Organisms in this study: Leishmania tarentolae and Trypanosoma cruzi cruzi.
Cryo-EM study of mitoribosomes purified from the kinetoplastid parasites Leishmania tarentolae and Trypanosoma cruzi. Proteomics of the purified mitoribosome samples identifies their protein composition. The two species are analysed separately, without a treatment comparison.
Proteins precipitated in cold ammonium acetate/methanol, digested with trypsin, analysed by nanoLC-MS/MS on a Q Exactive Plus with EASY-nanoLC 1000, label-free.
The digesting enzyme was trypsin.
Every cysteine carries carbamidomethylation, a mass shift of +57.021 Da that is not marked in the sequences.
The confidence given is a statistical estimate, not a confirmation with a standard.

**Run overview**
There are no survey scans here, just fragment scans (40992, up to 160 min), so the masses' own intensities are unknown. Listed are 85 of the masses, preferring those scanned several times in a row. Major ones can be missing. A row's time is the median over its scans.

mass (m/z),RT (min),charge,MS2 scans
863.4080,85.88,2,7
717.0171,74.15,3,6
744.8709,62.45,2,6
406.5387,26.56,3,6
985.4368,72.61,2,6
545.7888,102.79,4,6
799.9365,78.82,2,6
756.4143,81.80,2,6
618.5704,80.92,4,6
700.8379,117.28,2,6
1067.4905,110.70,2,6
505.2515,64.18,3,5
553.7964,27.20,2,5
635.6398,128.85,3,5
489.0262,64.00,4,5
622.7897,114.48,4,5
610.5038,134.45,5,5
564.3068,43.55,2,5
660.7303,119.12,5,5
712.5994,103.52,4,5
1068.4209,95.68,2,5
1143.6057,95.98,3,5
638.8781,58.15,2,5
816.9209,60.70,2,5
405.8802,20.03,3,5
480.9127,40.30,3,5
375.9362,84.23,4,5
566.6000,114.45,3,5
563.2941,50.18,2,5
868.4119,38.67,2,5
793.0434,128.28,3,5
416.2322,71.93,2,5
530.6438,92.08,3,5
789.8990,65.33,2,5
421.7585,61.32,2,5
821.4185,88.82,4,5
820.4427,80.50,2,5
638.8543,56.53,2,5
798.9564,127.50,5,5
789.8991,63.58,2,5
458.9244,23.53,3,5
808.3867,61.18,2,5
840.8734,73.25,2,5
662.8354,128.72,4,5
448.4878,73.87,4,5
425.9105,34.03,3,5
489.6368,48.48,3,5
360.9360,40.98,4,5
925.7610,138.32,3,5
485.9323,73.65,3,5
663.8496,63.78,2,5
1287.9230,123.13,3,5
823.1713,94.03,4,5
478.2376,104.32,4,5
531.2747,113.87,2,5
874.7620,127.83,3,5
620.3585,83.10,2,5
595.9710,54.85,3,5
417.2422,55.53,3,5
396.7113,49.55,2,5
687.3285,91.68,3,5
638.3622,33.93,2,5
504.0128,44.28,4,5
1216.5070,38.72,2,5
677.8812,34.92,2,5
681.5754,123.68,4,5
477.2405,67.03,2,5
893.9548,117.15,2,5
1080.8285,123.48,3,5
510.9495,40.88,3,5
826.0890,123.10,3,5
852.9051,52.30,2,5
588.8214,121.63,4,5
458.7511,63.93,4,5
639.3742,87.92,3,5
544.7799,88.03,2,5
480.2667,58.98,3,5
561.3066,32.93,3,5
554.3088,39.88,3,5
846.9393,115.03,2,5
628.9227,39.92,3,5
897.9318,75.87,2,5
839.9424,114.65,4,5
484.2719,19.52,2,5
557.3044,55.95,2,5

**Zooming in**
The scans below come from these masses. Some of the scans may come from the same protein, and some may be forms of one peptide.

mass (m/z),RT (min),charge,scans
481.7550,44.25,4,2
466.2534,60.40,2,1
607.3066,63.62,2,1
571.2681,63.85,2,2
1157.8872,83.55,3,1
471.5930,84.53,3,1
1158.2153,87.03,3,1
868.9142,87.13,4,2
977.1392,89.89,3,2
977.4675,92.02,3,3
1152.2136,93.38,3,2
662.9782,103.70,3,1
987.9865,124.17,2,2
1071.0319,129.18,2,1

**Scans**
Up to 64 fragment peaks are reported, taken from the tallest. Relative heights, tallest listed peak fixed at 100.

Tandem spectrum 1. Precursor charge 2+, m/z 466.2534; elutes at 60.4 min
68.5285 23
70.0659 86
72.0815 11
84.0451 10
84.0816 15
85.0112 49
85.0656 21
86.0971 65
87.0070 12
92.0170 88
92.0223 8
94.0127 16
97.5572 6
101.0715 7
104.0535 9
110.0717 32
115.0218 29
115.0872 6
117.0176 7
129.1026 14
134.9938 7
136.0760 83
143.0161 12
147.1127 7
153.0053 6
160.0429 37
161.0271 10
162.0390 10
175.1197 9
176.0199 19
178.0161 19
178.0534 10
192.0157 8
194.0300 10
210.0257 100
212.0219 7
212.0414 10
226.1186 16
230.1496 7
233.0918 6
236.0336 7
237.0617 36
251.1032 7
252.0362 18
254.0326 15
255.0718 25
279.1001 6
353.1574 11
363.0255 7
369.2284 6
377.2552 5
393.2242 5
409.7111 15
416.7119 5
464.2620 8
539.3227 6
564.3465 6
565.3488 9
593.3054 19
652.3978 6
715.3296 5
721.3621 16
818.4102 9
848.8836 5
Fragment matches:
ion	m/z
y1	175.12
y3	393.22
y4	464.26
y5	593.31
y6	721.36
y7	818.41
y7(2+)	409.71
P immonium	70.07
E-H2O immonium	84.05
L/I immonium	86.10
Q immonium	101.07
Likeliest peptide: IPQEAAFR, 99%
Source protein: Uncharacterized protein (LtaPh_0807300, A0A640KB24)

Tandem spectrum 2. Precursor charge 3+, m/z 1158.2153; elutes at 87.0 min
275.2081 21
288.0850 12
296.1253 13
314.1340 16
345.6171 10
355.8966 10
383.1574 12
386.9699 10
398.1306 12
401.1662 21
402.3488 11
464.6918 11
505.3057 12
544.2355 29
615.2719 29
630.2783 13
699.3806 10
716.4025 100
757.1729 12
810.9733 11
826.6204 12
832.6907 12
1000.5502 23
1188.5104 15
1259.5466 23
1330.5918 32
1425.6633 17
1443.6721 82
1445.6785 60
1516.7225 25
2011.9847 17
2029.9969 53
Fragment matches:
ion	m/z
y2	275.21
y4	505.31
y6	716.40
y9	1000.55
y14	1445.68
y15	1516.72
y20	2030.00
b6	544.24
b7	615.27
b14	1188.51
b15	1259.55
b15(2+)	630.28
b16	1330.59
b17	1443.67
y20-H2O	2011.98
b5-H2O	398.13
b17-H2O	1425.66
int N(deam)GD	288.09
int PSE-H2O	296.13
int PSE	314.13
int PSES	401.17
Likeliest peptide: AN(deam)GDGKATGASADAAALPSESLAGSGEDNGLPNTEKK, 85%
Source protein: Uncharacterized protein (LtaPh_0807300, A0A640KB24)

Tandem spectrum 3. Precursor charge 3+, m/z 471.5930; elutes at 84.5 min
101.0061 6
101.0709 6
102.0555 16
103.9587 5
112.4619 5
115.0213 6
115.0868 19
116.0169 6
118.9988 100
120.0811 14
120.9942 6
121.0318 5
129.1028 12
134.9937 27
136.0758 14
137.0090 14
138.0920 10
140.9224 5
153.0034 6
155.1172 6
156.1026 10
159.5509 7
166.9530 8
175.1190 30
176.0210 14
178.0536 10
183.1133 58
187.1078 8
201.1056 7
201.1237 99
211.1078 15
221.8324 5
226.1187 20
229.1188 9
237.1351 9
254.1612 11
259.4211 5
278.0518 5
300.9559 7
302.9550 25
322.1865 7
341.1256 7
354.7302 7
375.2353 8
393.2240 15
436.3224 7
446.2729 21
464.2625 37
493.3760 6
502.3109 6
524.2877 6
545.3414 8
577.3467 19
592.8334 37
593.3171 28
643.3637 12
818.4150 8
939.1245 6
Against scan 1, this peptide measures about 481.26 Da heavier. Shared peaks include that scan's y1, y3, y4 and y7.
Fragment matches:
ion	m/z
y1	175.12
y2	322.19
y3	393.22
y4	464.26
y7	818.42
y10(2+)	592.83
b2	229.12
b2-H2O	211.11
b5-H2O	577.35
a1	102.06
a2	201.12
Q immonium	101.07
F immonium	120.08
Likeliest peptide: EVPRIPQEAAFR, 99%
Source protein: Uncharacterized protein (LtaPh_0807300, A0A640KB24)
Probably co-isolated: KLGLCAPQVALSR [z=3] - y3 375.24, y4 446.27, y5 545.34, b6 643.36

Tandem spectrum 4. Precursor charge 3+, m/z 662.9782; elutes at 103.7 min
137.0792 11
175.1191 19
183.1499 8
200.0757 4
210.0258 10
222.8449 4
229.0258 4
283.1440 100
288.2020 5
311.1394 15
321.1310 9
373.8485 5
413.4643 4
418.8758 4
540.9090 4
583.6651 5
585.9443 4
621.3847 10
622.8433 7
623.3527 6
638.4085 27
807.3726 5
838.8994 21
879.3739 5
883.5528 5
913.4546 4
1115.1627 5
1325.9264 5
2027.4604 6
Fragment matches:
ion	m/z
y1	175.12
y2	288.20
y5	638.41
y11(2+)	622.84
y15(2+)	838.90
b2	311.14
y5-NH3	621.38
a2	283.14
Likeliest peptide: YFSDDDASTFAEPPRLR, 90%
Source protein: Uncharacterized protein (LtaPh_2808600, A0A640KKI8)

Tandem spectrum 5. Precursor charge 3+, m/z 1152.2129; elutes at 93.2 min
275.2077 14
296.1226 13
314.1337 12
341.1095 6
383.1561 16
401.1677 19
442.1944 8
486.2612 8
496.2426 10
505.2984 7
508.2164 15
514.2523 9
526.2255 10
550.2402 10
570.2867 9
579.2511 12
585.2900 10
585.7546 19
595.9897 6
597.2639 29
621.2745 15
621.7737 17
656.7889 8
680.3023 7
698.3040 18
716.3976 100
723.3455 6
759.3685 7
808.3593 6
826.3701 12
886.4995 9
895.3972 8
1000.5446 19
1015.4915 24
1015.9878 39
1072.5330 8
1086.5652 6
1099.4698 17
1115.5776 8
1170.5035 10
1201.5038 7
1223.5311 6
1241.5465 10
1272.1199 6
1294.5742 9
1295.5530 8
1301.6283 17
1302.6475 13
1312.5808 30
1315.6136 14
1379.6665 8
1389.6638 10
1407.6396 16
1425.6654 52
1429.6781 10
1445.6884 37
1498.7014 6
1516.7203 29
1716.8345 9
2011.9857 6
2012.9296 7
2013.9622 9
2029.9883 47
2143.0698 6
Compared with scan 2, this peptide measures about 18.01 Da lighter. Shared peaks include scan 2's y2, y4, y6, y9, y14, y15 and y20. Moved by the same mass, divided by the ion's charge: that scan's b6 to 526.23, b7 to 597.26, b14 to 1170.50, b15 to 1241.55, b15(2+) to 621.27.
Fragment matches:
ion	m/z
y2	275.21
y4	505.30
y6	716.40
y8	886.50
y9	1000.54
y10	1115.58
y12	1301.63
y14	1445.69
y14(2+)	723.35
y15	1516.72
y17	1716.83
y20	2029.99
y20(2+)	1015.49
y21	2143.07
y30(2+)	1429.68
b4	341.11
b6	526.23
b7	597.26
b8	698.30
b10	826.37
b13	1099.47
b13(2+)	550.24
b14	1170.50
b14(2+)	585.75
b15	1241.55
b15(2+)	621.27
b16	1312.58
b16(2+)	656.79
b17	1425.67
y15-H2O	1498.70
y20-H2O	2011.99
y20-NH3	2012.93
b6-H2O	508.22
b7-H2O	579.25
b8-H2O	680.30
b10-H2O	808.36
b11-H2O	895.40
b15-H2O	1223.53
b16-H2O	1294.57
b16-NH3	1295.55
b17-H2O	1407.64
int PSE-H2O	296.12
int PSE	314.13
int PSES	401.17
int PNTE	442.19
int PSESL	514.25
int PNTEK	570.29
int PSESLA	585.29
b15(2+) isotope	621.77
y20(2+) isotope	1015.99
Likeliest peptide: AN(-nh3)GDGKATGASADAAALPSESLAGSGEDNGLPNTEKK, 70%
Source protein: Uncharacterized protein (LtaPh_0807300, A0A640KB24), if the peptide is right

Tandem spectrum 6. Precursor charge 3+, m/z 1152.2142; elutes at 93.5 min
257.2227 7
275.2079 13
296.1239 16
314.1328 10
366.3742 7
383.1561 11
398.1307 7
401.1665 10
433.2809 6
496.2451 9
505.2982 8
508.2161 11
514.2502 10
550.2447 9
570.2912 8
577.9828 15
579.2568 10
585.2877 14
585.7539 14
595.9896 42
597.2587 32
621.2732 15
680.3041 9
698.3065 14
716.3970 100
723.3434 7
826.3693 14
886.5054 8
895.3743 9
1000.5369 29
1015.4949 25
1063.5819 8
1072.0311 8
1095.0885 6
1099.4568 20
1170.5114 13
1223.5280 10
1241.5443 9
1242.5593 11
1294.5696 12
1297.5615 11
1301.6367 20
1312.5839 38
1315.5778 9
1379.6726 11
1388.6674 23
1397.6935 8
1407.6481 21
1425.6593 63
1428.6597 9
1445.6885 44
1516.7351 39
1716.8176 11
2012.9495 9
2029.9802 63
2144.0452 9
Relative to scan 2, the neutral mass is about 18.00 Da lighter. Recurring here: that scan's y2, y4, y6, y9, y14, y15 and y20. Moved by the same mass, divided by the ion's charge: scan 2's b7 to 597.26, b14 to 1170.51, b15 to 1241.54, b15(2+) to 621.27, b16 to 1312.58.
Fragment matches:
ion	m/z
y2	275.21
y4	505.30
y6	716.40
y8	886.51
y9	1000.54
y12	1301.64
y13	1388.67
y14	1445.69
y14(2+)	723.34
y15	1516.74
y17	1716.82
y20	2029.98
y20(2+)	1015.49
y21(2+)	1072.03
b5	398.13
b7	597.26
b8	698.31
b10	826.37
b13	1099.46
b13(2+)	550.24
b14	1170.51
b14(2+)	585.75
b15	1241.54
b15(2+)	621.27
b16	1312.58
b17	1425.66
y14-NH3	1428.66
y20-NH3	2012.95
b6-H2O	508.22
b7-H2O	579.26
b8-H2O	680.30
b11-H2O	895.37
b15-H2O	1223.53
b16-H2O	1294.57
b17-H2O	1407.65
int PSE-H2O	296.12
int PSE	314.13
int PSES	401.17
int PSESL	514.25
int PNTEK	570.29
int PSESLA	585.29
Likeliest peptide: AN(-nh3)GDGKATGASADAAALPSESLAGSGEDNGLPNTEKK, 70%
Source protein: Uncharacterized protein (LtaPh_0807300, A0A640KB24), if the peptide is right

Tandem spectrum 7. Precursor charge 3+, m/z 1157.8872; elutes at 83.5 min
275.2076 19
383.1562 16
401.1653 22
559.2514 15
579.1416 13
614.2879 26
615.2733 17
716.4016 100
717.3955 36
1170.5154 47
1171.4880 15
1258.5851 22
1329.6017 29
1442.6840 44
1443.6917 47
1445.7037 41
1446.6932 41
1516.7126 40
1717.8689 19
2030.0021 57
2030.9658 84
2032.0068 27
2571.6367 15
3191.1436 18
Compared with scan 2, the neutral mass is about 0.98 Da lighter. Recurring here: that scan's y2, y6, y14, y15 and y20. Shifted by that mass: that scan's b7 to 614.29, b15 to 1258.59, b16 to 1329.60, b17 to 1442.68.
Fragment matches:
ion	m/z
y2	275.21
y6	716.40
y14	1445.70
y15	1516.71
y20	2030.00
b7	614.29
b15	1258.59
b16	1329.60
b17	1442.68
b14-NH3	1170.52
int PSES	401.17
b17 isotope	1443.69
Likeliest peptide: ANGDGKATGASADAAALPSESLAGSGEDNGLPNTEKK, 60%
Source protein: Uncharacterized protein (LtaPh_0807300, A0A640KB24), if the peptide is right

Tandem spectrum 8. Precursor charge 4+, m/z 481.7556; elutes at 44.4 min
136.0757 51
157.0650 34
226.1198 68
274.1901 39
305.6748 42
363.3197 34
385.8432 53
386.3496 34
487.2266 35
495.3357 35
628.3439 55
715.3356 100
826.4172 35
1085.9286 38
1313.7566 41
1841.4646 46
Fragment matches:
ion	m/z
y2	274.19
y5	628.34
b4	487.23
b6	715.34
y5-H2O(2+)	305.67
Likeliest peptide: RQSDLDERAPKPQEVR, 90%
Source protein: Uncharacterized protein (LtaPh_2808600, A0A640KKI8)

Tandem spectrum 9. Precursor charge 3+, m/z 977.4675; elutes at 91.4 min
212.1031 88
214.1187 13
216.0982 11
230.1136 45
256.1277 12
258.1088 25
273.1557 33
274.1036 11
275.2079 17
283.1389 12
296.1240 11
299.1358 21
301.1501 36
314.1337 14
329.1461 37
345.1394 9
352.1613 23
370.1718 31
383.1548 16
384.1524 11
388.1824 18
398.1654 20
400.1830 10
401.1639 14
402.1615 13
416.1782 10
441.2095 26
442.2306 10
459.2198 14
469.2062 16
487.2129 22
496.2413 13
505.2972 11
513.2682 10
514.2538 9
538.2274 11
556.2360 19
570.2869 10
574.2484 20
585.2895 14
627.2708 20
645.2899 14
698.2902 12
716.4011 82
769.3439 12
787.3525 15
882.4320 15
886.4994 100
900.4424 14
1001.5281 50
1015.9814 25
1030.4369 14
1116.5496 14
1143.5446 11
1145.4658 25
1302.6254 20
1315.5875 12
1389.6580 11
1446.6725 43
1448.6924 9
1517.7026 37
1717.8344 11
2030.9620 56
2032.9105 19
Compared with scan 2, the neutral mass is about 542.24 Da lighter. The peaks in common include that scan's y2, y4 and y6.
Fragment matches:
ion	m/z
y2	275.21
y4	505.30
y6	716.40
y8	886.50
y9	1001.53
y10	1116.55
y12	1302.63
y13	1389.66
y14	1446.67
y15	1517.70
y17	1717.83
y20	2030.96
y20(2+)	1015.98
y23(2+)	1143.54
b3	230.11
b4	301.15
b5	388.18
b6	459.22
b7	574.25
b8	645.29
b10	787.35
b11	900.44
b3-H2O	212.10
b4-H2O	283.14
b5-H2O	370.17
b6-H2O	441.21
b7-H2O	556.24
b8-H2O	627.27
b10-H2O	769.34
b11-H2O	882.43
a4	273.16
int AAA	214.12
int NT	216.10
int ADA	258.11
int SAD	274.10
int PSE-H2O	296.12
int PSE	314.13
int ADAA	329.15
int NTE	345.14
int PSES	401.16
int PSESL	514.25
int PNTEK	570.29
int PSESLA	585.29
Likeliest peptide: ATGASADAAALPSESLAGSGEDN(deam)GLPNTEKK, 99%
Source protein: Uncharacterized protein (LtaPh_0807300, A0A640KB24)

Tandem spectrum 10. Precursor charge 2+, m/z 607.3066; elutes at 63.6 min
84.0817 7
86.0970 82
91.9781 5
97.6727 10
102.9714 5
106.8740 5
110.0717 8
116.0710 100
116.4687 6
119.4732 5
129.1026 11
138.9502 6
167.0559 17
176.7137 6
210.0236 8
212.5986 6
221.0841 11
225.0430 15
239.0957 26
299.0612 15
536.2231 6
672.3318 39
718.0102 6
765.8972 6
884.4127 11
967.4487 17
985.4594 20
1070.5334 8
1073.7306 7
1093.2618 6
Fragment matches:
ion	m/z
y1	116.07
b6	672.33
b8	884.41
b9	985.46
b9-H2O	967.45
L/I immonium	86.10
Likeliest peptide: LTRGEDPDTIP, 90%
Source protein: Uncharacterized protein (LtaPh_2808600, A0A640KKI8)

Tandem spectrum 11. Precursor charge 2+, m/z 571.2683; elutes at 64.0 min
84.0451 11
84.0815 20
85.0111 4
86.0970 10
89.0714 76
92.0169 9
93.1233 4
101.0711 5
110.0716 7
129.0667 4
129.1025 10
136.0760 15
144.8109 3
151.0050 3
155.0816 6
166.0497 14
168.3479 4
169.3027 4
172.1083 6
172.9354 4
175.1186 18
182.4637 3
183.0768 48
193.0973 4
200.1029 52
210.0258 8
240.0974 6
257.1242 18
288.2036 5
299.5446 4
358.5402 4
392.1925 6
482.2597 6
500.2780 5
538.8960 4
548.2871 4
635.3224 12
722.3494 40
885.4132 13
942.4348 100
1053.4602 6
Fragment matches:
ion	m/z
y1	175.12
y2	288.20
y4	548.29
y5	635.32
y6	722.35
y7	885.41
y8	942.43
b2	200.10
b3	257.12
y9-NH3	1053.46
b2-NH3	183.08
b3-NH3	240.10
a2	172.11
E-H2O immonium	84.05
L/I immonium	86.10
Q immonium	101.07
Y immonium	136.08
Likeliest peptide: AQGYSSEMLR, 99%
Source protein: Uncharacterized protein (LtaPh_2808600, A0A640KKI8)

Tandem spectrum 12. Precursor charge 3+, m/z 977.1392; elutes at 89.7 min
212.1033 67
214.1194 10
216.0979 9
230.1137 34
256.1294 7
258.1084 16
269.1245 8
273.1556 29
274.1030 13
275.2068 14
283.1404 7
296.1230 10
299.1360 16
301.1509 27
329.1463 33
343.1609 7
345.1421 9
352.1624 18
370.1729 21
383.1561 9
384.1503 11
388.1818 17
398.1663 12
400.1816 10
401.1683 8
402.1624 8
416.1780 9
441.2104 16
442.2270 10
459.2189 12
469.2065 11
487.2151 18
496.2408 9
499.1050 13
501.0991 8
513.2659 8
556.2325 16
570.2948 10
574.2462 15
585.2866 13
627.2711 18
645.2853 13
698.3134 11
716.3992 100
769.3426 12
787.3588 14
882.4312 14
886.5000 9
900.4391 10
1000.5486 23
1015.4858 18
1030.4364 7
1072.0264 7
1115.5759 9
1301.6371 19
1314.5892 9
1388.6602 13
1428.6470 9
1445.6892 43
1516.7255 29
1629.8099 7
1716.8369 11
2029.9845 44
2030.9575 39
Compared with scan 9, this peptide measures about 0.98 Da lighter. The peaks in common include that scan's b6, b7, b8, b10, b11, y2, y6 and y8. Moved by the same mass: scan 9's y9 to 1000.55, y10 to 1115.58, y12 to 1301.64, y13 to 1388.66, y14 to 1445.69.
Fragment matches:
ion	m/z
y2	275.21
y6	716.40
y8	886.50
y9	1000.55
y10	1115.58
y12	1301.64
y13	1388.66
y14	1445.69
y15	1516.73
y16	1629.81
y17	1716.84
y20	2029.98
y20(2+)	1015.49
y21(2+)	1072.03
b3	230.11
b4	301.15
b5	388.18
b6	459.22
b7	574.25
b8	645.29
b10	787.36
b11	900.44
y14-NH3	1428.65
b3-H2O	212.10
b4-H2O	283.14
b5-H2O	370.17
b6-H2O	441.21
b7-H2O	556.23
b8-H2O	627.27
b9-H2O	698.31
b10-H2O	769.34
b11-H2O	882.43
a4	273.16
int AAA	214.12
int NT	216.10
int ADA	258.11
int SAD	274.10
int ADAA	329.15
int NTE	345.14
int DNGL	400.18
int PSES	401.17
int PSESLA	585.29
Likeliest peptide: ATGASADAAALPSESLAGSGEDNGLPNTEKK, 99%
Source protein: Uncharacterized protein (LtaPh_0807300, A0A640KB24)

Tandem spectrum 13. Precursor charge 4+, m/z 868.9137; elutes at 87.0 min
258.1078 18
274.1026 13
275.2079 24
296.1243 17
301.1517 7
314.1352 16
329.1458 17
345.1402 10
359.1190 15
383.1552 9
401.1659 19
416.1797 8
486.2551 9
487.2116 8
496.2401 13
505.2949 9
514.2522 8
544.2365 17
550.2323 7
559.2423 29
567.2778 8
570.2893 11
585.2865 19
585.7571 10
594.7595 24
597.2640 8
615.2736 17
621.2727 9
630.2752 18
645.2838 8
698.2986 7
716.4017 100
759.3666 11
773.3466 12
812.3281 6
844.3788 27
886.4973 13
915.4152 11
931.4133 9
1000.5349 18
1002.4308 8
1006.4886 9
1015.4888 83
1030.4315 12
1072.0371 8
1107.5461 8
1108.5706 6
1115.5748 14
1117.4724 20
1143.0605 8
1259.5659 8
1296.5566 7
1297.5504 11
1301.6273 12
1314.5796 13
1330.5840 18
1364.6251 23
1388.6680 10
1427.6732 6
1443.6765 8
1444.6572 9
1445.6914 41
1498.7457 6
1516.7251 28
The same neutral mass as scan 2, at another charge and at about the same time. Recurring here: that scan's b16, b17, y2, y4, y6, y9, y14 and y15.
Fragment matches:
ion	m/z
y2	275.21
y4	505.29
y6	716.40
y8	886.50
y9	1000.53
y10	1115.57
y12	1301.63
y13	1388.67
y14	1445.69
y15	1516.73
y20(2+)	1015.49
y21(2+)	1072.04
y22(2+)	1107.55
y23(2+)	1143.06
b4	359.12
b6	544.24
b7	615.27
b9	773.35
b10	844.38
b11	931.41
b13	1117.47
b13(2+)	559.24
b14(2+)	594.76
b15	1259.57
b15(2+)	630.28
b16	1330.58
b17	1443.68
b32(2+)	1427.67
y20-H2O(2+)	1006.49
b7-H2O	597.26
b8-H2O	698.30
b13-H2O(2+)	550.23
b14-H2O(2+)	585.76
b15-H2O(2+)	621.27
int ADA	258.11
int SAD	274.10
int PSE-H2O	296.12
int DGK	301.15
int PSE	314.14
int ADAA	329.15
int NTE	345.14
int PSES	401.17
int PSESL	514.25
int PNTEK	570.29
int PSESLA	585.29
Likeliest peptide: AN(deam)GDGKATGASADAAALPSESLAGSGEDNGLPNTEKK, 95%
Source protein: Uncharacterized protein (LtaPh_0807300, A0A640KB24)

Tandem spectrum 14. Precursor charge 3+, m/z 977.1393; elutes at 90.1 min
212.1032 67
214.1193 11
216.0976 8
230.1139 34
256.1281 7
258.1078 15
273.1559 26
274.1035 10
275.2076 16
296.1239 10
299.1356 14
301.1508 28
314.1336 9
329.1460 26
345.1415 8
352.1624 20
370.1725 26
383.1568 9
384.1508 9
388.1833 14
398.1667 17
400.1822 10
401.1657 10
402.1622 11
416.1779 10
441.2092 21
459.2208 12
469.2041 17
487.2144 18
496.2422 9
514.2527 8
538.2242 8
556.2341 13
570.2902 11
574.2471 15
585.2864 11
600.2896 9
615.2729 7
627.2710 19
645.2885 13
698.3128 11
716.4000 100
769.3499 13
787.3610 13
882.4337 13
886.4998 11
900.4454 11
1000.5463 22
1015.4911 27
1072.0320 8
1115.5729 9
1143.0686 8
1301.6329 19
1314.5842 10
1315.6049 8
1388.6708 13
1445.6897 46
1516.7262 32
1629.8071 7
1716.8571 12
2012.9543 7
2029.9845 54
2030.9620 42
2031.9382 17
The same precursor as scan 12 and at about the same time. The peaks in common include scan 12's y13, y14, y15, y16, y17, y20, y20(2+) and y21(2+).
Fragment matches:
ion	m/z
y2	275.21
y6	716.40
y8	886.50
y9	1000.55
y10	1115.57
y12	1301.63
y13	1388.67
y14	1445.69
y15	1516.73
y16	1629.81
y17	1716.86
y20	2029.98
y20(2+)	1015.49
y21(2+)	1072.03
y23(2+)	1143.07
b3	230.11
b4	301.15
b5	388.18
b6	459.22
b7	574.25
b8	645.29
b10	787.36
b11	900.45
y20-NH3	2012.95
b3-H2O	212.10
b5-H2O	370.17
b6-H2O	441.21
b7-H2O	556.23
b8-H2O	627.27
b9-H2O	698.31
b10-H2O	769.35
b11-H2O	882.43
a4	273.16
int AAA	214.12
int NT	216.10
int ADA	258.11
int SAD	274.10
int PSE-H2O	296.12
int PSE	314.13
int ADAA	329.15
int NTE	345.14
int DNGL	400.18
int PSES	401.17
int PSESL	514.25
int PNTEK	570.29
int PSESLA	585.29
Likeliest peptide: ATGASADAAALPSESLAGSGEDNGLPNTEKK, 99%
Source protein: Uncharacterized protein (LtaPh_0807300, A0A640KB24)

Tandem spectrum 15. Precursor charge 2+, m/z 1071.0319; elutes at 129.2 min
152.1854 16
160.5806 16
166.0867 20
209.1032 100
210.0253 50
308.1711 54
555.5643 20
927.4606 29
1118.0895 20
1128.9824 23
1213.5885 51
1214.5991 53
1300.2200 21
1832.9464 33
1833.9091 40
Fragment matches:
ion	m/z
y10	1213.59
b2	209.10
b3	308.17
b10	927.46
y10 isotope	1214.60
Likeliest peptide: AHVSSGAFGLPEGLQEWAQR via the M+1 peak, 60%
Source protein: Uncharacterized protein (LtaPh_2808600, A0A640KKI8), if the peptide is right

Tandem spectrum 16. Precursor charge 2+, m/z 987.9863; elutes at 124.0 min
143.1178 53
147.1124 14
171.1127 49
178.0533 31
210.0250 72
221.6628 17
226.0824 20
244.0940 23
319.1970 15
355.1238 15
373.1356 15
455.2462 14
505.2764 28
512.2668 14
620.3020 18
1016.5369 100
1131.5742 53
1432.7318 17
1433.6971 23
Fragment matches:
ion	m/z
y1	147.11
y3	319.20
y4	505.28
y5	620.30
y9	1016.54
y10	1131.57
y13	1432.73
b2	171.11
a2	143.12
int EN-H2O	226.08
int EN	244.09
int ENE-H2O	355.12
int ENE	373.14
int PSLVD	512.27
Likeliest peptide: AVENESTLDPSLVDWTAK, 90%
Source protein: Uncharacterized protein (LtaPh_2808600, A0A640KKI8)

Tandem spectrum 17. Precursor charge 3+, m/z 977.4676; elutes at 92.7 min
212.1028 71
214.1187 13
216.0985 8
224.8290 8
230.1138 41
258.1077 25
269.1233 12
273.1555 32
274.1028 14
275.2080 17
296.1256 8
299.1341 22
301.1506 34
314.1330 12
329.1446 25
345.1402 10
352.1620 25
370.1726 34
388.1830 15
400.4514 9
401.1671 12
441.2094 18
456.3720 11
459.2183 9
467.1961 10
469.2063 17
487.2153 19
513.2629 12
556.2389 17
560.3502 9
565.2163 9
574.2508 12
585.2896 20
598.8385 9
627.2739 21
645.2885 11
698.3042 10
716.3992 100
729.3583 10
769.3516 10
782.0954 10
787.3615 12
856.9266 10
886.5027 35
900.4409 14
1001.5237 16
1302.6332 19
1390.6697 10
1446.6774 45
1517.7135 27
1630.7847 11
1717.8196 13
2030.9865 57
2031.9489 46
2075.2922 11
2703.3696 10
Same precursor as scan 9. Shared peaks include that scan's y6, y8, y9, y12, y14, y15, y17 and y20.
Fragment matches:
ion	m/z
y2	275.21
y6	716.40
y8	886.50
y9	1001.52
y12	1302.63
y14	1446.68
y15	1517.71
y16	1630.78
y17	1717.82
y20	2030.99
b3	230.11
b4	301.15
b5	388.18
b6	459.22
b7	574.25
b8	645.29
b10	787.36
b11	900.44
b3-H2O	212.10
b5-H2O	370.17
b6-H2O	441.21
b7-H2O	556.24
b8-H2O	627.27
b9-H2O	698.30
b10-H2O	769.35
a4	273.16
int AAA	214.12
int NT	216.10
int ADA	258.11
int SAD	274.10
int PSE-H2O	296.13
int PSE	314.13
int ADAA	329.14
int NTE	345.14
int PSES	401.17
int PSESLA	585.29
Likeliest peptide: ATGASADAAALPSESLAGSGEDN(deam)GLPNTEKK, 99%
Source protein: Uncharacterized protein (LtaPh_0807300, A0A640KB24)

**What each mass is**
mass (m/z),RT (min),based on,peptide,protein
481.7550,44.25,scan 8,RQSDLDERAPKPQEVR,Uncharacterized protein (A0A640KKI8)
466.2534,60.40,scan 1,IPQEAAFR,Uncharacterized protein (A0A640KB24)
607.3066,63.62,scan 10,LTRGEDPDTIP,Uncharacterized protein (A0A640KKI8)
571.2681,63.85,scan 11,AQGYSSEMLR,Uncharacterized protein (A0A640KKI8)
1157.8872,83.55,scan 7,ANGDGKATGASADAAALPSESLAGSGEDNGLPNTEKK (uncertain),"Uncharacterized protein (A0A640KB24), if the peptide is right"
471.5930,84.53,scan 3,EVPRIPQEAAFR,Uncharacterized protein (A0A640KB24)
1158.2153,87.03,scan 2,AN(deam)GDGKATGASADAAALPSESLAGSGEDNGLPNTEKK,Uncharacterized protein (A0A640KB24)
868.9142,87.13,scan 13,AN(deam)GDGKATGASADAAALPSESLAGSGEDNGLPNTEKK,Uncharacterized protein (A0A640KB24)
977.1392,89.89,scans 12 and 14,ATGASADAAALPSESLAGSGEDNGLPNTEKK,Uncharacterized protein (A0A640KB24)
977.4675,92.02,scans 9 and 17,ATGASADAAALPSESLAGSGEDN(deam)GLPNTEKK,Uncharacterized protein (A0A640KB24)
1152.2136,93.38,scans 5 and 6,AN(-nh3)GDGKATGASADAAALPSESLAGSGEDNGLPNTEKK (uncertain),"Uncharacterized protein (A0A640KB24), if the peptide is right"
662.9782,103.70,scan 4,YFSDDDASTFAEPPRLR,Uncharacterized protein (A0A640KKI8)
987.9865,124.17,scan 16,AVENESTLDPSLVDWTAK,Uncharacterized protein (A0A640KKI8)
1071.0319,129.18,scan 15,AHVSSGAFGLPEGLQEWAQR via the M+1 peak (uncertain),"Uncharacterized protein (A0A640KKI8), if the peptide is right"

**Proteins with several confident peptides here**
- Scans 1, 2, 3, 9, 12, 13, 14 and 17: 4 peptides of Uncharacterized protein (LtaPh_0807300, A0A640KB24). These scans cover residues 143-154 and 199-235 of its 235 residues. Scans 5, 6 and 7 may belong here too.
- Scans 4, 8, 10, 11 and 16: 5 peptides of Uncharacterized protein (LtaPh_2808600, A0A640KKI8). These scans cover residues 305-339, 428-443, 469-478 and 486-496 of its 496 residues. Scan 15 may belong here too.